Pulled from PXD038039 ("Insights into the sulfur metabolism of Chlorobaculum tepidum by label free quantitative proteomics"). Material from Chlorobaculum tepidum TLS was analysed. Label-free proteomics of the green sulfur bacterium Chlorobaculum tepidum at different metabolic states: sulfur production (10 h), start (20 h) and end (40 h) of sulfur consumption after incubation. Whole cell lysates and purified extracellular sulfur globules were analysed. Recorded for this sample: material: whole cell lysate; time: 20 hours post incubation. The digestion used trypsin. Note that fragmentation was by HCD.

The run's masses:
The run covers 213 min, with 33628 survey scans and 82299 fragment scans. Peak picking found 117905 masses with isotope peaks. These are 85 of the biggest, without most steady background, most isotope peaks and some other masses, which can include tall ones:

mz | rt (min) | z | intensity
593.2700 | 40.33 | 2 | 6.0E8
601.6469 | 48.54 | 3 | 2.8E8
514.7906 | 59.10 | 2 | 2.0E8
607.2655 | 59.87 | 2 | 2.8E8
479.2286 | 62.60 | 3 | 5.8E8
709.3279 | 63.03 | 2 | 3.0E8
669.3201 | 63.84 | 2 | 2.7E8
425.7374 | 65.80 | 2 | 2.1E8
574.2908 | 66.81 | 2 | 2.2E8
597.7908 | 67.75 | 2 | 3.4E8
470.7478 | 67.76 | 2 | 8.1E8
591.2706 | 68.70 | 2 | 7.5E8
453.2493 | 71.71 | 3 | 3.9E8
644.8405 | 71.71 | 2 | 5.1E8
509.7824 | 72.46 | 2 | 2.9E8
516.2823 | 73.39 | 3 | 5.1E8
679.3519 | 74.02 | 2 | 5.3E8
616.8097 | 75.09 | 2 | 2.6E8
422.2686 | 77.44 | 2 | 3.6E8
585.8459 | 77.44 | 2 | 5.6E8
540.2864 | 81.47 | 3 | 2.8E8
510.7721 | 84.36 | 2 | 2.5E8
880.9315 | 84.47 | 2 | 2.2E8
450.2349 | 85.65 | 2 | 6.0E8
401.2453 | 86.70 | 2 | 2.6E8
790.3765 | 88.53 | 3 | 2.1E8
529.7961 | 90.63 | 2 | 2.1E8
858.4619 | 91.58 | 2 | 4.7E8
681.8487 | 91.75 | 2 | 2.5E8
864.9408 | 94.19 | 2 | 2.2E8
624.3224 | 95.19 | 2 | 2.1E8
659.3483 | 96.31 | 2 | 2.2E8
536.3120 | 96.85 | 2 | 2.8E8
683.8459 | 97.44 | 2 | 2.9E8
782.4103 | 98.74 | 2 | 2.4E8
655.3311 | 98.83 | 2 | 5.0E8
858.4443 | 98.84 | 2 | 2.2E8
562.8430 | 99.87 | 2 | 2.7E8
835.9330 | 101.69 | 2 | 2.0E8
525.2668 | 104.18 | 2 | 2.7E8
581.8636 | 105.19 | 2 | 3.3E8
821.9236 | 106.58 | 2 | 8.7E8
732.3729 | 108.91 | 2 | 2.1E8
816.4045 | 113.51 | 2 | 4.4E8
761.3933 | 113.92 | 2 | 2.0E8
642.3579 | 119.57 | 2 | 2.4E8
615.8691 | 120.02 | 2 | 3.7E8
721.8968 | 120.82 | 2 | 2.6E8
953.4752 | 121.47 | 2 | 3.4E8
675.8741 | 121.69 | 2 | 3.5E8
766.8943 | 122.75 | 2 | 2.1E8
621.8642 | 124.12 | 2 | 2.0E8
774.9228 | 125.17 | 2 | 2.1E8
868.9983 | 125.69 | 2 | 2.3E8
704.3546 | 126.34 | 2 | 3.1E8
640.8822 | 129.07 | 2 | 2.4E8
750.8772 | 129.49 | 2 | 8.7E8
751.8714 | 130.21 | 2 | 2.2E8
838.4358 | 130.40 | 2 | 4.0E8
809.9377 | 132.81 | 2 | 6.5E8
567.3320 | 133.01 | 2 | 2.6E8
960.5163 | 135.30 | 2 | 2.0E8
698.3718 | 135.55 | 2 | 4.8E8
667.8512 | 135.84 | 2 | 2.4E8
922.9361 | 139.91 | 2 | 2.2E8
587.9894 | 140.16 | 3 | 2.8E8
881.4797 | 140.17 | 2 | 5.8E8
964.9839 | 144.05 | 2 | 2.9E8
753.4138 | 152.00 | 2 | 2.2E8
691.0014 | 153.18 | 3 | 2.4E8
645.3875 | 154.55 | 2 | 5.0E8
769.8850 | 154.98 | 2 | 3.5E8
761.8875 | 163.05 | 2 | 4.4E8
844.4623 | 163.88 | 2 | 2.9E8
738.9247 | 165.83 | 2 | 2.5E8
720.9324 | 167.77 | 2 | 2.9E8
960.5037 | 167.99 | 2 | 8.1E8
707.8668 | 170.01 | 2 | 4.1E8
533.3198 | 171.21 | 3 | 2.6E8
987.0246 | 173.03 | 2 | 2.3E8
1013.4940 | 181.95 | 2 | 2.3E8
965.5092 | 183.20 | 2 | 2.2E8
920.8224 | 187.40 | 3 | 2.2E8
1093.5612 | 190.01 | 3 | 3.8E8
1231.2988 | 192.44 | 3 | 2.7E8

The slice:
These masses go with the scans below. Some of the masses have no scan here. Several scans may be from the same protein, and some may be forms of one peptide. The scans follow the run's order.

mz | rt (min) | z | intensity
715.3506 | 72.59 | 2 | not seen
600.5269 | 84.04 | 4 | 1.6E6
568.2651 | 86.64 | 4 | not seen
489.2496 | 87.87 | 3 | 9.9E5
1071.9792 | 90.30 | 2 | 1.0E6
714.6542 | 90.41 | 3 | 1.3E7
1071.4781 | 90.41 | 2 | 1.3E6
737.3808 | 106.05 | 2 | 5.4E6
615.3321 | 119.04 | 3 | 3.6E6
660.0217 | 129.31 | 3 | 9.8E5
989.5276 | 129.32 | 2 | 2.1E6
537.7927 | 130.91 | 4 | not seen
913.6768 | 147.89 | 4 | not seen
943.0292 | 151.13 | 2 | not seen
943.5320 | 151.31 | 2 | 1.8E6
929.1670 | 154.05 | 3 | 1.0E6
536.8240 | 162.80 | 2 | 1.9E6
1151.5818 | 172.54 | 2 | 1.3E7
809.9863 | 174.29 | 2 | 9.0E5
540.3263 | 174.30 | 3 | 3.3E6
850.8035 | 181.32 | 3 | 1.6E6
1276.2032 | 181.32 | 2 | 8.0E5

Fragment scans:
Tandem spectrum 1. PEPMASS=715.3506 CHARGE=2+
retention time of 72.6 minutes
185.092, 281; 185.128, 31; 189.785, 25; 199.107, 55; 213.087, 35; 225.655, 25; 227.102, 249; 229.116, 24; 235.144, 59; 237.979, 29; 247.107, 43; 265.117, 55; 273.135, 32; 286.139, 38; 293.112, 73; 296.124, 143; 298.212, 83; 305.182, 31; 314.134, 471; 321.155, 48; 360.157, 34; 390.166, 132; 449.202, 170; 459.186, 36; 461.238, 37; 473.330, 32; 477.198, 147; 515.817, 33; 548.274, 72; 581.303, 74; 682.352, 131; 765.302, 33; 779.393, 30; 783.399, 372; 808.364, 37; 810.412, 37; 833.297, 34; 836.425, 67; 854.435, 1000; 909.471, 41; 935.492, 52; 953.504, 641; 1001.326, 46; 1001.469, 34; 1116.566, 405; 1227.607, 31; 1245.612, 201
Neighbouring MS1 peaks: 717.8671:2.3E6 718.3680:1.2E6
Matches: {"SPEYVATTTAAYR": "99%"}
From: Collagenase (prtC, Q8KB99)
Annotation:
185.092: b2
199.107: int(PE-CO)
227.102: int(PE)
265.117: int(EY-CO)
286.139: a3
293.112: int(EY)
296.124: b3-H2O
314.134: b3
321.155: y2-NH3
390.166: int(PEY)
449.202: a4
459.186: b4-H2O
477.198: b4
581.303: y5
682.352: y6
783.399: y7
836.425: y8-H2O
854.435: y8
935.492: y9-H2O
953.504: y9
1116.566: y10
1227.607: y11-H2O
1245.612: y11

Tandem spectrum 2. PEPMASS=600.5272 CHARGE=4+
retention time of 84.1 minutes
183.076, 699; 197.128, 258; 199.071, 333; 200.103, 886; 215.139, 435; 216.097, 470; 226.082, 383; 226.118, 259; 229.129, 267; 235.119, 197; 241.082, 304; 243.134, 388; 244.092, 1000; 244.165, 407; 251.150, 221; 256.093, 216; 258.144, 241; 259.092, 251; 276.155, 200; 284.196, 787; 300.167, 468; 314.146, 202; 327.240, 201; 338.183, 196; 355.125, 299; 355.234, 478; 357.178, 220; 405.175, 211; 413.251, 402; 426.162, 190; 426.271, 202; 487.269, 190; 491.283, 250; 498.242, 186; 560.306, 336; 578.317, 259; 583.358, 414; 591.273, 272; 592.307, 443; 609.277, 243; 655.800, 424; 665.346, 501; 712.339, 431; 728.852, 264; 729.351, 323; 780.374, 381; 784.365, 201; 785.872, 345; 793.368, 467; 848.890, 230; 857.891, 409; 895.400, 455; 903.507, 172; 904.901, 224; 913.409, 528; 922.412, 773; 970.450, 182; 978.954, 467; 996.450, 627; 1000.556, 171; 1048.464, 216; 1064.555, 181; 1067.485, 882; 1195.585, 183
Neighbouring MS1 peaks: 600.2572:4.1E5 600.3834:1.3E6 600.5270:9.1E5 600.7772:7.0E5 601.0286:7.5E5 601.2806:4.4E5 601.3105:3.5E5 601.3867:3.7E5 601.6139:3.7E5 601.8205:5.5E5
Matches: {"AQNEIEEEFNKATDDSSSKEK": "99%"}
From: Sec-independent protein translocase protein TatA (tatA, Q8KC14)
Annotation:
183.076: b2-NH3
200.103: b2
215.139: int(EI-CO)
216.097: int(NE-CO)
226.082: int(NE-H2O)
241.082: int(EE-H2O)
243.134: int(EI)
244.092: int(NE)
258.144: y2-H2O
259.092: int(EE)
276.155: y2
314.146: b3
357.178: int(NEI)
426.162: b4-NH3
491.283: y4
560.306: y5-H2O
578.317: y5
665.346: y6
728.852: y13 2+
729.351: y13 2+ isotope
780.374: y7
784.365: y14-H2O 2+
793.368: y14 2+
848.890: y15-H2O 2+
857.891: y15 2+
895.400: y8
913.409: y16-H2O 2+
922.412: y16 2+
970.450: y17-NH3 2+
978.954: y17 2+
996.450: y9
1067.485: y10
1195.585: y11

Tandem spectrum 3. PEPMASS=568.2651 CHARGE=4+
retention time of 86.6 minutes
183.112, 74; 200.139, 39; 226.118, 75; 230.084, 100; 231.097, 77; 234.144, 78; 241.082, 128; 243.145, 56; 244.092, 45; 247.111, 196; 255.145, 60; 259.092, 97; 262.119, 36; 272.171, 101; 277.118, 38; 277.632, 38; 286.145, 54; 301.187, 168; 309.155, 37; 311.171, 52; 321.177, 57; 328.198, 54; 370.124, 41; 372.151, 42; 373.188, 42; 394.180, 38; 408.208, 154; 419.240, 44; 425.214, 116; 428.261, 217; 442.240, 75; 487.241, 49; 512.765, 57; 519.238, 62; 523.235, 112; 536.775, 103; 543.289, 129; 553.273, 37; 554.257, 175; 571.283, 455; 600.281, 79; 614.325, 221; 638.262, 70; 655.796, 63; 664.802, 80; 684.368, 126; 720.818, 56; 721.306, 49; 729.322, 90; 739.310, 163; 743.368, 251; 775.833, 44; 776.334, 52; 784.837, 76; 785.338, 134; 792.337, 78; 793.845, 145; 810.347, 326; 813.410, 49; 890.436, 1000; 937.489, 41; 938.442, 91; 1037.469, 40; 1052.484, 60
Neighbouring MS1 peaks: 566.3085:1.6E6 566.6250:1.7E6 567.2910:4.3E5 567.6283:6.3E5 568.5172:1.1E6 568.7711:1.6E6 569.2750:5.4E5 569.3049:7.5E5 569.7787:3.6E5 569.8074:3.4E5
Matches: {"KAQNEIEEEFNKATDDSSSK": "99%"}
From: Sec-independent protein translocase protein TatA (tatA, Q8KC14)
Annotation:
183.112: b2-NH3
200.139: b2
231.097: int(EE-CO)
234.144: y2
241.082: int(EE-H2O)
243.145: int(NK)
244.092: int(NE)
259.092: int(EE)
262.119: y5 2+
277.118: int(EF)
277.632: b5-NH3 2+
286.145: b5 2+
301.187: int(KAT)
311.171: b3-NH3
321.177: y3
328.198: b3
372.151: int(QNE)
408.208: y4
425.214: b4-NH3
442.240: b4
523.235: y5
553.273: b5-H2O
554.257: b5-NH3
571.283: b5
600.281: y11 2+
638.262: y6
655.796: y12-H2O 2+
664.802: y12 2+
684.368: b6
721.306: y7-H2O
729.322: y13 2+
739.310: y7
784.837: y14-H2O 2+
785.338: y14-H2O 2+ isotope
792.337: y8-H2O
793.845: y14 2+
810.347: y8
813.410: b7
938.442: y9
1052.484: y10
Probably co-isolated: VM[+15.9949]FEADGVPR, 2+, precursor 568.77. Ions: b2 247.111, y2 272.171, b3 394.180, y4 428.261, y5 543.289, y6 614.325, y7 743.368, y8 890.436, y9 1037.469

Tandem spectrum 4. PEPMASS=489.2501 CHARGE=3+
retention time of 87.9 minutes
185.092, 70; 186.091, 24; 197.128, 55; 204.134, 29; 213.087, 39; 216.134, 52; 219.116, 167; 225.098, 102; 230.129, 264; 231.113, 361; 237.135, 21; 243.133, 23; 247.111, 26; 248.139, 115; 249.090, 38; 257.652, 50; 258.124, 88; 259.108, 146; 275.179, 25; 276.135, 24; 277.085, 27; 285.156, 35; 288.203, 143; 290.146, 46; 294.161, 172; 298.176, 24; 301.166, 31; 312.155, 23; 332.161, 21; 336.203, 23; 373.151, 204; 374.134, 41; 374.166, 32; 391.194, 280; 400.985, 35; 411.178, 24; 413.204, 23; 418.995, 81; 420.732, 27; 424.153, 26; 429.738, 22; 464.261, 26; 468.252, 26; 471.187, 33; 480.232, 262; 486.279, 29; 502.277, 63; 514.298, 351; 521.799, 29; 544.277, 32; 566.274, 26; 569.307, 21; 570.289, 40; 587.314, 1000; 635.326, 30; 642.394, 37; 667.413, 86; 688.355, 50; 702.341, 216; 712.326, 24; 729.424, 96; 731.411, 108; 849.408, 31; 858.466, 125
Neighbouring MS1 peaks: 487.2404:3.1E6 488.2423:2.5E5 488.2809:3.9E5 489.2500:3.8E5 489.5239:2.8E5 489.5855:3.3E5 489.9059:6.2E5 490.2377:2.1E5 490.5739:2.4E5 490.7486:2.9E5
Matches: {"M[+15.9949]EFAIESKPELR": "99%"}
From: 5-formyltetrahydrofolate cyclo-ligase (CT1048, H2VFJ2)
Annotation:
213.087: b2-CH4SO
249.090: a2
257.652: y4 2+
277.085: b2
288.203: y2
420.732: y7-H2O 2+
424.153: b3
429.738: y7 2+
486.279: y8 2+
514.298: y4
521.799: y9 2+
544.277: b5-CH4SO
642.394: y5
729.424: y6
858.466: y7

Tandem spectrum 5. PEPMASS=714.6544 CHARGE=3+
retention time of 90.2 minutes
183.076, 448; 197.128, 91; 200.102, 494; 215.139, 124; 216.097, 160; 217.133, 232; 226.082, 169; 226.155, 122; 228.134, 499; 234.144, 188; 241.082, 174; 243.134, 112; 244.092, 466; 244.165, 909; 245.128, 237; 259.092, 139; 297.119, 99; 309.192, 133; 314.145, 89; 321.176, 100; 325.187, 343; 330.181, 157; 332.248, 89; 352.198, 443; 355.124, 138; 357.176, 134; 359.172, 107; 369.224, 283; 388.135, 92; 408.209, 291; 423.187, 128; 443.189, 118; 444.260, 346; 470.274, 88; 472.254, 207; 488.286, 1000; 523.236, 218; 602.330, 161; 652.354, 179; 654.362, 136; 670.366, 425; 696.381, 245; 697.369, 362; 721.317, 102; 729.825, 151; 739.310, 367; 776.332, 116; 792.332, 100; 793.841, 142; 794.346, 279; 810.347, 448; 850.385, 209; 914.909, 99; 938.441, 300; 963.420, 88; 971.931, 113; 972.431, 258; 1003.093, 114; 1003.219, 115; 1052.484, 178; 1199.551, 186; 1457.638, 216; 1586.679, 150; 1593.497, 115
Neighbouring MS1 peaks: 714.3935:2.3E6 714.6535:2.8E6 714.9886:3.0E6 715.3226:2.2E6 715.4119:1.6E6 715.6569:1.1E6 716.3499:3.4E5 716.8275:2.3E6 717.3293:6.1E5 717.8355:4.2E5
Against scan 3, the neutral mass is about 128.09 Da lighter. Recurring here: that scan's y3, y4, y5, y7, y8, y9, y10 and y14 2+. Moved by the same mass: scan 3's b3 to 200.102 (b2 here), b4 to 314.145 (b3 here), b5 to 443.189 (b4 here).
Matches: {"AQNEIEEEFNKATDDSSSK": "99%"}
From: Sec-independent protein translocase protein TatA (tatA, Q8KC14)
Annotation:
183.076: b2-NH3
200.102: b2
234.144: y2
297.119: b3-NH3
314.145: b3
321.176: y3
357.176: int(NEI)
388.135: int(EEE)
408.209: y4
443.189: b4
523.236: y5
739.310: y7
792.332: y8-H2O
793.841: y14 2+
810.347: y8
850.385: y15 2+
914.909: y16 2+
938.441: y9
963.420: y17-NH3 2+
971.931: y17 2+
972.431: y17 2+ isotope
1052.484: y10
1199.551: y11
1457.638: y13
1586.679: y14

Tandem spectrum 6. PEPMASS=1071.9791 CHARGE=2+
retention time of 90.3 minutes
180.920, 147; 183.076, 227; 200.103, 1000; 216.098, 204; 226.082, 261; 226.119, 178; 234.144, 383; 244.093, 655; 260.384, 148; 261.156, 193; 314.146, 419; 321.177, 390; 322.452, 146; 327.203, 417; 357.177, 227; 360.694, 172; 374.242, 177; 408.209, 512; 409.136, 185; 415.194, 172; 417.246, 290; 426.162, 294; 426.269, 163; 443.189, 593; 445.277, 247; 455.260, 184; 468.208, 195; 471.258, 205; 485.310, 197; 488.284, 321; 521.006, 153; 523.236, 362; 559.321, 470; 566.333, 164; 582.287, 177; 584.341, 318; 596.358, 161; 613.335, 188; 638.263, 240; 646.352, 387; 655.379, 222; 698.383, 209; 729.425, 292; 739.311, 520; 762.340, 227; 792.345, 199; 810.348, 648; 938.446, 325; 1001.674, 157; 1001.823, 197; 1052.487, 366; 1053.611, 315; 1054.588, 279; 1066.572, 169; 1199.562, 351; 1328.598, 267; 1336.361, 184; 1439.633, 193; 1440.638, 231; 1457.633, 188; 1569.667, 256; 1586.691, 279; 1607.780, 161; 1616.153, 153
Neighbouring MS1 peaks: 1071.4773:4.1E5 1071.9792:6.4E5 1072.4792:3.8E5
Matches: {"AQNEIEEEFNKATDDSSSK via the M+1 peak": "99%"}
From: Sec-independent protein translocase protein TatA (tatA, Q8KC14)
Annotation:
183.076: b2-NH3
200.103: b2
216.098: int(NE-CO)
226.082: int(NE-H2O)
234.144: y2
244.093: int(NE)
314.146: b3
321.177: y3
357.177: int(NEI)
408.209: y4
415.194: a4
426.162: b4-NH3
443.189: b4
523.236: y5
638.263: y6
739.311: y7
792.345: y8-H2O
810.348: y8
938.446: y9
1052.487: y10
1199.562: y11
1328.598: y12
1439.633: y13-H2O
1440.638: y13-H2O isotope
1457.633: y13
1569.667: y14-NH3
1586.691: y14

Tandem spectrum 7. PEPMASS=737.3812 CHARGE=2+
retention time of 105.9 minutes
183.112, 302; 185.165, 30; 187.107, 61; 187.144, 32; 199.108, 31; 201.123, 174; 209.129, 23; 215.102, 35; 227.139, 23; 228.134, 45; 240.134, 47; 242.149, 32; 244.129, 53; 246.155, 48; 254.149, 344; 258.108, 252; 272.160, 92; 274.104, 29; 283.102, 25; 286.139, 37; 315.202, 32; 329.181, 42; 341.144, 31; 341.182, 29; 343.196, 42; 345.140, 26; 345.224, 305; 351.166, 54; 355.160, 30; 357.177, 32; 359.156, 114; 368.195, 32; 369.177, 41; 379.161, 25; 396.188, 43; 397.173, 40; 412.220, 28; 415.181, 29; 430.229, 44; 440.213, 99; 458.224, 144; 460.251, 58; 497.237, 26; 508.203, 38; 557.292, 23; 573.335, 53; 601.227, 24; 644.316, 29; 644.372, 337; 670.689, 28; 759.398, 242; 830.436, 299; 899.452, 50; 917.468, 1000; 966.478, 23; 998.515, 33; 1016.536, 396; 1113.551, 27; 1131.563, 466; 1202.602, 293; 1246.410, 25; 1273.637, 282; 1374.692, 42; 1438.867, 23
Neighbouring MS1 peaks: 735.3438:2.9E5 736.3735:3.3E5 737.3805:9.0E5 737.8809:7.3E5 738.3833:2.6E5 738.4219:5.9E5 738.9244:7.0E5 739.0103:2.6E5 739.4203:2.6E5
Matches: {"VTAADVSADALDVAR": "99%"}
From: Release factor glutamine methyltransferase (prmC, Q8KCD5)
Annotation:
183.112: b2-H2O
187.107: int(VS)
201.123: b2
215.102: int(DV)
244.129: int(TAA)
246.155: y2
254.149: b3-H2O
258.108: int(AAD)
272.160: b3
274.104: int(SAD)
286.139: int(ADV)
315.202: a4
343.196: b4
345.140: int(SADA)
345.224: y3
357.177: int(AADV)
359.156: int(TAAD)
415.181: int(DALD)
430.229: a5
440.213: b5-H2O
458.224: b5
460.251: y4
557.292: b6
573.335: y5
644.372: y6
759.398: y7
830.436: y8
899.452: y9-H2O
917.468: y9
1016.536: y10
1113.551: y11-H2O
1131.563: y11
1202.602: y12
1273.637: y13
1374.692: y14

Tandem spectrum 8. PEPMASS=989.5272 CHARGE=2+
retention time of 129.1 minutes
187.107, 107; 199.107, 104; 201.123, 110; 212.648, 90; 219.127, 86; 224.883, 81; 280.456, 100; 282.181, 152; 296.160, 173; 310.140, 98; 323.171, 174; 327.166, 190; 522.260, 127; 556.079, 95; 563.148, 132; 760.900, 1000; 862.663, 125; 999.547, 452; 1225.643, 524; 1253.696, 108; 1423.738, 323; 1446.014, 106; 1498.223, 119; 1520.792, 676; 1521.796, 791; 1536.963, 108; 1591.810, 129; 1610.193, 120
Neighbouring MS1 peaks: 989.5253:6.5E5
Matches: {"ISVSAPPTPEPLVLSGEER": "90%"}
From: 5-formyltetrahydrofolate cyclo-ligase (CT1048, H2VFJ2)
Annotation:
187.107: int(SV)
199.107: int(PT)
201.123: b2
282.181: b3-H2O
296.160: int(PPT)
760.900: y14 2+
999.547: y9
1225.643: y11
1423.738: y13
1520.792: y14
1521.796: y14 isotope

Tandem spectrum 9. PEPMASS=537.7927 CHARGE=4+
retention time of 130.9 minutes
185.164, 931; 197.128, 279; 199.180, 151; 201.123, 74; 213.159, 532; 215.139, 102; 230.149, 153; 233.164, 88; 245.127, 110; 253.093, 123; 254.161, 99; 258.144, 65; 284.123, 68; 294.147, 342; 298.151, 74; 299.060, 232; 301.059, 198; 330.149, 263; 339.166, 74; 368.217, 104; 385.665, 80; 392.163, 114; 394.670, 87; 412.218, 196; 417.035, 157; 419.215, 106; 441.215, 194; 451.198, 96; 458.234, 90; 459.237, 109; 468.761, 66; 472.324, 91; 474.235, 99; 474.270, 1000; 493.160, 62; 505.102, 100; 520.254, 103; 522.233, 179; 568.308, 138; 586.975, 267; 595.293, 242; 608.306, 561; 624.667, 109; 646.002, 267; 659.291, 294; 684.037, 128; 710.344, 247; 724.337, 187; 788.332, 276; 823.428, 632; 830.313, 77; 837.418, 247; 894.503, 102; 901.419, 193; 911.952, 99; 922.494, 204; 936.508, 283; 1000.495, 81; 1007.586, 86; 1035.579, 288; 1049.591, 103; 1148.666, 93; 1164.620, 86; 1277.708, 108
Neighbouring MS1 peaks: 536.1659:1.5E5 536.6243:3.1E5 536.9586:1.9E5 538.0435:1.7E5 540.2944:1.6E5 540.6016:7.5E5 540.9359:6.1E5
Matches: {"VLIPRPETELVLEHAM[+15.9949]ER": "99%"}
From: Release factor glutamine methyltransferase (prmC, Q8KCD5)
Annotation:
185.164: a2
213.159: b2
298.151: y5-CH4SO 2+
330.149: y5 2+
385.665: y6-H2O 2+
394.670: y6 2+
451.198: y3
458.234: y4-CH4SO
522.233: y4
595.293: y5-CH4SO
608.306: y15 3+
646.002: y16 3+
659.291: y5
710.344: int(PRPETE)
724.337: y6-CH4SO
788.332: y6
837.418: y7-CH4SO
901.419: y7
911.952: y15 2+
1007.586: a9
1035.579: b9
1148.666: b10

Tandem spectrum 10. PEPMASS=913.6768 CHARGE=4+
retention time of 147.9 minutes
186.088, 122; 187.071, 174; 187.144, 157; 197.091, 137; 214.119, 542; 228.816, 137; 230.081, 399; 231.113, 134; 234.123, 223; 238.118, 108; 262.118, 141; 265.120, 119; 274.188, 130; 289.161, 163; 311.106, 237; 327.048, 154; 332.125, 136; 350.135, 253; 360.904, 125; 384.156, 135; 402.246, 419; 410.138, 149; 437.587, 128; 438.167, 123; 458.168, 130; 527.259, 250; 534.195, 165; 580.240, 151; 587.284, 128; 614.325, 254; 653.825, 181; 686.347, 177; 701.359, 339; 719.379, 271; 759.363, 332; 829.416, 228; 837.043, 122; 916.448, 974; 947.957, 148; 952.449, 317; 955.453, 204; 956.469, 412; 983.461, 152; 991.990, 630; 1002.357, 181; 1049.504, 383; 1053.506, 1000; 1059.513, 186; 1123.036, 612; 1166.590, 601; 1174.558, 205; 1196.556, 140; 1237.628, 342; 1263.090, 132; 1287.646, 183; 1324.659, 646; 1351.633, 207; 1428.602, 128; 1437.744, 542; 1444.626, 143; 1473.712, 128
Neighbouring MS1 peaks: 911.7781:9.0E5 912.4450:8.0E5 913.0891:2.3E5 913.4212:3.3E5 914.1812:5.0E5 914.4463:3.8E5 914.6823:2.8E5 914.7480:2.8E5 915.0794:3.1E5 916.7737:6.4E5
Matches: no confident match

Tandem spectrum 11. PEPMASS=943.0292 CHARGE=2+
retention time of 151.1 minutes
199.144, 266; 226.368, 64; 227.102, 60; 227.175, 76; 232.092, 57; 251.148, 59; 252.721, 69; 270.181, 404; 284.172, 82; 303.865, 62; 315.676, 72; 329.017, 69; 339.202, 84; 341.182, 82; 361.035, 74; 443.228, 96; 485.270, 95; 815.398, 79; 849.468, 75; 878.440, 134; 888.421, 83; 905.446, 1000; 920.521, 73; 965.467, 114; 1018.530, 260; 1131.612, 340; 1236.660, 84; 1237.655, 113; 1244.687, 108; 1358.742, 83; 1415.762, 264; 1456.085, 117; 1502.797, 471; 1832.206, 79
Matches: {"VVAISGGGILIPENYLNR": "99%"}
From: Response regulator (CT2059, Q8KAU3)
Annotation:
199.144: b2
227.102: int(PE)
227.175: int(IL)
270.181: b3
888.421: y7-NH3
905.446: y7
1018.530: y8
1131.612: y9
1244.687: y10
1358.742: y12
1415.762: y13
1502.797: y14

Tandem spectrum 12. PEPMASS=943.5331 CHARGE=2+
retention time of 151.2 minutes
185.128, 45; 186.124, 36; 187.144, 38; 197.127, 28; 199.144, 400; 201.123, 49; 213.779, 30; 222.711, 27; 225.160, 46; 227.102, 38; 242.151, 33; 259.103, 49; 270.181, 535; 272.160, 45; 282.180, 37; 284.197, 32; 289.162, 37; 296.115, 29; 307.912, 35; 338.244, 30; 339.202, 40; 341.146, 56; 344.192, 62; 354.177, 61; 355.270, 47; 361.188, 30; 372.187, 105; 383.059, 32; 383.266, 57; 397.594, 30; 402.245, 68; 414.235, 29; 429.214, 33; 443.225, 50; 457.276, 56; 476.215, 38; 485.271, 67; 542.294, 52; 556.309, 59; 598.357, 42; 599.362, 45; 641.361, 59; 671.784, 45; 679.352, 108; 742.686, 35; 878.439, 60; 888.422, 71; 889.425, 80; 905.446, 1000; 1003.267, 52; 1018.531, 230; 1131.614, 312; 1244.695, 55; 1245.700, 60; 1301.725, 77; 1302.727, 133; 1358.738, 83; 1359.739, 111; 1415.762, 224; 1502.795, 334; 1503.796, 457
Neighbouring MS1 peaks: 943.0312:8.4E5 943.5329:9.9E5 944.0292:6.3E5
Matches: {"VVAISGGGILIPENYLNR via the M+1 peak": "99%"}
From: Response regulator (CT2059, Q8KAU3)
Annotation:
185.128: int(AI)
199.144: b2
201.123: int(IS)
227.102: int(PE)
259.103: int(SGGG)
270.181: b3
272.160: int(AIS)
284.197: int(VAI)
289.162: y2
341.146: int(PEN)
355.270: a4
383.266: b4
402.245: y3
641.361: b8
679.352: y5
888.422: y7-NH3
889.425: y7-NH3 isotope
905.446: y7
1018.531: y8
1131.614: y9
1244.695: y10
1245.700: y10 isotope
1301.725: y11
1302.727: y11 isotope
1358.738: y12
1359.739: y12 isotope
1415.762: y13
1502.795: y14
1503.796: y14 isotope

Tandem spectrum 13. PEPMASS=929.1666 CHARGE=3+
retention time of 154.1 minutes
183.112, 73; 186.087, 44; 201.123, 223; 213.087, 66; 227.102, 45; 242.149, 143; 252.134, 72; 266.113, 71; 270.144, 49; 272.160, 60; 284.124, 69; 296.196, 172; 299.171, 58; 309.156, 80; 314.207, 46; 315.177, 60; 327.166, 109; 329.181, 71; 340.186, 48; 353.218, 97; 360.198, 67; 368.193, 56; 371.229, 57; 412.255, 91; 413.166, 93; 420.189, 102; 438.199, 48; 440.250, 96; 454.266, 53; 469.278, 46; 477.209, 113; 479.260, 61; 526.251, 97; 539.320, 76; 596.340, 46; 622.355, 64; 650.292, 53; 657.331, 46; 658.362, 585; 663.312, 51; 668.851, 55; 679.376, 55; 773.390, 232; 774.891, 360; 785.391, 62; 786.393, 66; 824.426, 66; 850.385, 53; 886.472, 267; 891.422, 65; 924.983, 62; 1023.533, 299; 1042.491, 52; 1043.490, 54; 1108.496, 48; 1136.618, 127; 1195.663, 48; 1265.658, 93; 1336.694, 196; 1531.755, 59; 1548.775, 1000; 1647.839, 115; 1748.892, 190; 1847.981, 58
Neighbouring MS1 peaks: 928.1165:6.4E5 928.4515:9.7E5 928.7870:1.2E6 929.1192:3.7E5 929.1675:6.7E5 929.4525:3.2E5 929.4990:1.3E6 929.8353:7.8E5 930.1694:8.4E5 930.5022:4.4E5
Matches: {"LSIQGPATGLVTVPDAELHLDGQLANR": "98%"}
From: Collagenase (prtC, Q8KB99)
Annotation:
183.112: b2-H2O
186.087: int(QG)
201.123: b2
213.087: int(PD)
242.149: int(IQ)
252.134: int(PAT-H2O)
270.144: int(PAT)
272.160: int(TGL)
284.124: int(PDA)
296.196: b3-H2O
299.171: int(IQG)
314.207: b3
327.166: int(GPAT)
329.181: int(SIQ)
360.198: y3
371.229: int(TGLV)
413.166: int(PDAE)
440.250: int(PATGL)
479.260: int(LHLD)
526.251: int(PDAEL)
539.320: int(PATGLV)
596.340: b6
658.362: y6
663.312: int(PDAELH)
668.851: y12 2+
773.390: y7
774.891: y14 2+
824.426: y15 2+
886.472: y8
1023.533: y9
1136.618: y10
1265.658: y11
1336.694: y12
1531.755: y14-NH3
1548.775: y14
1647.839: y15
1748.892: y16

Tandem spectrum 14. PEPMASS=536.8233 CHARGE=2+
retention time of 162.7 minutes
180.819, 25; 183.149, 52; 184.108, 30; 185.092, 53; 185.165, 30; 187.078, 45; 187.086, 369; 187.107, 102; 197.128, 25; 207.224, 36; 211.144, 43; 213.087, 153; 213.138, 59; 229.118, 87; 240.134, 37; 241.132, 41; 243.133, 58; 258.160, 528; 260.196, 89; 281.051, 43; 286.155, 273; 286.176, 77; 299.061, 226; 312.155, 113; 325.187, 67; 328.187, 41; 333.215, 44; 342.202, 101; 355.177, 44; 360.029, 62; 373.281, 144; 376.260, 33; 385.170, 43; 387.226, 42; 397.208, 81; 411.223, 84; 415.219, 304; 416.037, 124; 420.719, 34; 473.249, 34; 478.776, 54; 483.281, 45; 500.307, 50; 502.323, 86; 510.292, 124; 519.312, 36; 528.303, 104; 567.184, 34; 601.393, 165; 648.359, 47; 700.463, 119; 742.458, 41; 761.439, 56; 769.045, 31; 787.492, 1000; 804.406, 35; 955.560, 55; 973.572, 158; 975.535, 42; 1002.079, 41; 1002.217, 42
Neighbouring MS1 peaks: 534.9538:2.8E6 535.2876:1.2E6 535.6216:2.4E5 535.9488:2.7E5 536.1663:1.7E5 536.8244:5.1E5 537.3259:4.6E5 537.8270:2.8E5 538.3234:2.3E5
Matches: {"VWSVVELLK": "99%"}
From: Release factor glutamine methyltransferase (prmC, Q8KCD5)
Annotation:
187.107: int(SV)
229.118: int(VE)
243.133: int(EL)
258.160: a2
260.196: y2
286.155: b2
286.176: int(SVV)
328.187: int(VVE)
342.202: int(VEL)
355.177: b3-H2O
373.281: y3
415.219: int(SVVE)
478.776: y8-NH3 2+
502.323: y4
601.393: y5
700.463: y6
787.492: y7
955.560: y8-H2O
973.572: y8

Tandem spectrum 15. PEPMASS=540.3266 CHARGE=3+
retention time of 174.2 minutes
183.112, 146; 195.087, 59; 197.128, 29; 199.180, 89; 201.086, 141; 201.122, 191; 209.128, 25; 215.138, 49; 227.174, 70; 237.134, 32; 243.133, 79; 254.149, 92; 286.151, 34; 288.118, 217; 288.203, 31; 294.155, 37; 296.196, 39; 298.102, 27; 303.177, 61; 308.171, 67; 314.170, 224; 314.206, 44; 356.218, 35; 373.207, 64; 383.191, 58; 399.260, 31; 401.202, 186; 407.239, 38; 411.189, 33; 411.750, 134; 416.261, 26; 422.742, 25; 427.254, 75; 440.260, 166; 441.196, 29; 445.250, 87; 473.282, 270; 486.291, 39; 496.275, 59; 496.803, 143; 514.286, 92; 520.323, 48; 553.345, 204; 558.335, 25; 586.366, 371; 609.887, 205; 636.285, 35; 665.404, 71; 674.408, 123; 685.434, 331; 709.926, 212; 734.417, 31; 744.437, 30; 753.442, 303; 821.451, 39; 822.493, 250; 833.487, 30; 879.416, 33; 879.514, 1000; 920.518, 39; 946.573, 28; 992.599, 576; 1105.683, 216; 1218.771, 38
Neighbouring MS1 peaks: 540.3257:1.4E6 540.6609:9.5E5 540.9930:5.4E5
Matches: {"LSAELLLGHVLGLQR": "99%"}
From: Release factor glutamine methyltransferase (prmC, Q8KCD5)
Annotation:
183.112: b2-H2O
195.087: int(GH)
199.180: int(LL-CO)
201.086: int(AE)
201.122: b2
215.138: int(EL-CO)
227.174: int(LL)
237.134: int(HV)
243.133: int(EL)
254.149: b3-H2O
286.151: y2-NH3
288.118: int(SAE)
294.155: int(GHV)
303.177: y2
308.171: int(LGH)
314.170: int(AEL)
356.218: int(ELL)
373.207: a4
383.191: b4-H2O
401.202: b4
407.239: int(LGHV)
411.750: y7 2+
416.261: y3
427.254: int(AELL)
440.260: y8 2+
473.282: y4
486.291: a5
496.275: b5-H2O
496.803: y9 2+
514.286: b5
553.345: y10 2+
586.366: y5
609.887: y11 2+
665.404: y12-H2O 2+
674.408: y12 2+
685.434: y6
709.926: y13 2+
744.437: y14-H2O 2+
753.442: y14 2+
822.493: y7
879.514: y8
992.599: y9
1105.683: y10
1218.771: y11

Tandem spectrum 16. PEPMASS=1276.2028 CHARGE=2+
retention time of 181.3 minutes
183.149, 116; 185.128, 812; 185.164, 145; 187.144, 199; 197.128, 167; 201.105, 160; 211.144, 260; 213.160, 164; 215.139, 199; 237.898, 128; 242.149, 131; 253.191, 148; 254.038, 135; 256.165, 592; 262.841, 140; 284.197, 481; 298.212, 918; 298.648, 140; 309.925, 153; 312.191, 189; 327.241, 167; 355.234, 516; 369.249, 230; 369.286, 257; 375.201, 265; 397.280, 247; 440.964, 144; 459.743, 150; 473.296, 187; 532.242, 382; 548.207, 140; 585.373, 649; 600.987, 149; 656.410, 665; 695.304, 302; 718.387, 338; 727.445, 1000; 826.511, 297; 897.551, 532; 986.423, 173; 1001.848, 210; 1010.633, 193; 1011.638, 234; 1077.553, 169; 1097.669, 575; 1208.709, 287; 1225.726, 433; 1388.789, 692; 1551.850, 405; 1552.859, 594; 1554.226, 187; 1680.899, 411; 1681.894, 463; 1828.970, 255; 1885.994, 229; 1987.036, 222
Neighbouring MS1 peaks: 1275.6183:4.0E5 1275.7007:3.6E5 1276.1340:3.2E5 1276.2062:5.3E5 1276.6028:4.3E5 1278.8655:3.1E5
Matches: {"LALVAPTGFEYYQSIAVAAPSLLR via the M+1 peak": "99%"}
From: Release factor glutamine methyltransferase (prmC, Q8KCD5)
Annotation:
185.128: b2
185.164: int(LV-CO)
213.160: int(LV)
242.149: int(AVA)
284.197: int(ALV)
298.212: b3
355.234: int(ALVA)
369.286: a4
397.280: b4
532.242: int(PTGFE)
585.373: y5
656.410: y6
695.304: int(PTGFEY)
727.445: y7
826.511: y8
897.551: y9
1010.633: y10
1011.638: y10 isotope
1097.669: y11
1208.709: y12-NH3
1225.726: y12
1388.789: y13
1551.850: y14
1552.859: y14 isotope
1680.899: y15
1681.894: y15 isotope

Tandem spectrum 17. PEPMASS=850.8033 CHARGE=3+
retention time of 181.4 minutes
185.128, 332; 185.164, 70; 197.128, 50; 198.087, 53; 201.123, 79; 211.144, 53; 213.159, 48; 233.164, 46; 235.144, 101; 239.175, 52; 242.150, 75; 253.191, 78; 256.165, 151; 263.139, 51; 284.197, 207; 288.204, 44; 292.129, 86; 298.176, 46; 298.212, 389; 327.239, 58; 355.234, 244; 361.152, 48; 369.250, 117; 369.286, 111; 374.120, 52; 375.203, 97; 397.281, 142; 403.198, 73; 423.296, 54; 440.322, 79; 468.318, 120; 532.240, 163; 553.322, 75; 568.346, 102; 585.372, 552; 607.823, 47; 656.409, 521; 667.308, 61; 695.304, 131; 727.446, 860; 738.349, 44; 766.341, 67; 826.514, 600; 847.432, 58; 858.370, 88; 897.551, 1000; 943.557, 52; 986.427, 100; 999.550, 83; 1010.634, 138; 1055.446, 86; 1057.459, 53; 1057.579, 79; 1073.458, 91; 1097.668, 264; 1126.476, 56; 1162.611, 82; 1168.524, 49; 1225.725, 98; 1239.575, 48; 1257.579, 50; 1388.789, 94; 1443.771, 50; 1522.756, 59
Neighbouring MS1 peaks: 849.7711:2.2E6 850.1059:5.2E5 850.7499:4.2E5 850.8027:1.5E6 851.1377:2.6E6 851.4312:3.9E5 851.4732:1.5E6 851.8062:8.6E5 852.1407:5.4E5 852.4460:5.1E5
Matches: {"LALVAPTGFEYYQSIAVAAPSLLR": "99%"}
From: Release factor glutamine methyltransferase (prmC, Q8KCD5)
Annotation:
185.128: b2
185.164: int(LV-CO)
201.123: int(SI)
213.159: int(LV)
242.150: int(AVA)
284.197: int(ALV)
288.204: y2
292.129: int(YQ)
298.176: int(PSL)
298.212: b3
355.234: int(ALVA)
369.286: a4
397.281: b4
403.198: int(PTGF)
440.322: a5
468.318: b5
532.240: int(PTGFE)
568.346: y5-NH3
585.372: y5
656.409: y6
695.304: int(PTGFEY)
727.446: y7
826.514: y8
897.551: y9
999.550: b10
1010.634: y10
1097.668: y11
1162.611: b11
1225.725: y12
1388.789: y13
1522.756: b14-H2O

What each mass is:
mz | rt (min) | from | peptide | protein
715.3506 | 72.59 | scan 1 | SPEYVATTTAAYR | prtC
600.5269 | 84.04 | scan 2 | AQNEIEEEFNKATDDSSSKEK | tatA
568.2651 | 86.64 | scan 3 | KAQNEIEEEFNKATDDSSSK | tatA
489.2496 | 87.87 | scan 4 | M[+15.9949]EFAIESKPELR | 5-formyltetrahydrofolate cyclo-ligase (H2VFJ2)
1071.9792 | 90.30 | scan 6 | AQNEIEEEFNKATDDSSSK via the M+1 peak | tatA
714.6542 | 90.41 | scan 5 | AQNEIEEEFNKATDDSSSK | tatA
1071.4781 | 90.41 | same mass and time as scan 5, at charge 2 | AQNEIEEEFNKATDDSSSK | tatA
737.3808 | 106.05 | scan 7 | VTAADVSADALDVAR | prmC
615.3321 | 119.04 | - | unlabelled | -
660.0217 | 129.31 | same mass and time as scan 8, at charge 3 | ISVSAPPTPEPLVLSGEER | 5-formyltetrahydrofolate cyclo-ligase (H2VFJ2)
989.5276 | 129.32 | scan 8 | ISVSAPPTPEPLVLSGEER | 5-formyltetrahydrofolate cyclo-ligase (H2VFJ2)
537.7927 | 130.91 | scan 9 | VLIPRPETELVLEHAM[+15.9949]ER | prmC
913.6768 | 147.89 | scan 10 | unlabelled | -
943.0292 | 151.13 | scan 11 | VVAISGGGILIPENYLNR | Response regulator (Q8KAU3)
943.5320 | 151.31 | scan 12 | VVAISGGGILIPENYLNR via the M+1 peak | Response regulator (Q8KAU3)
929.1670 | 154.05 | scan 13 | LSIQGPATGLVTVPDAELHLDGQLANR | prtC
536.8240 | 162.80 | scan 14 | VWSVVELLK | prmC
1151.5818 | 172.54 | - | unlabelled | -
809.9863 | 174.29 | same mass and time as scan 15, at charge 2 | LSAELLLGHVLGLQR | prmC
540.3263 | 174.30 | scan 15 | LSAELLLGHVLGLQR | prmC
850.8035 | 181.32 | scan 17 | LALVAPTGFEYYQSIAVAAPSLLR | prmC
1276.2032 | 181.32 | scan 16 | LALVAPTGFEYYQSIAVAAPSLLR via the M+1 peak | prmC

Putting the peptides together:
- Scans 1 and 13: 2 peptides of Collagenase (prtC, Q8KB99). These scans cover residues 253-265 and 359-385 of its 411 residues.
- Scans 2, 3, 5 and 6: 3 peptides of Sec-independent protein translocase protein TatA (tatA, Q8KC14). These scans cover residues 41-62 of its 67 residues.
- Scans 4 and 8: 2 peptides of 5-formyltetrahydrofolate cyclo-ligase (CT1048, H2VFJ2). These scans cover residues 1-12 and 101-119 of its 199 residues.
- Scans 7, 9, 14, 15, 16 and 17: 5 peptides of Release factor glutamine methyltransferase (prmC, Q8KCD5). These scans cover residues 6-14, 30-44, 96-113, 150-164 and 225-248 of its 294 residues.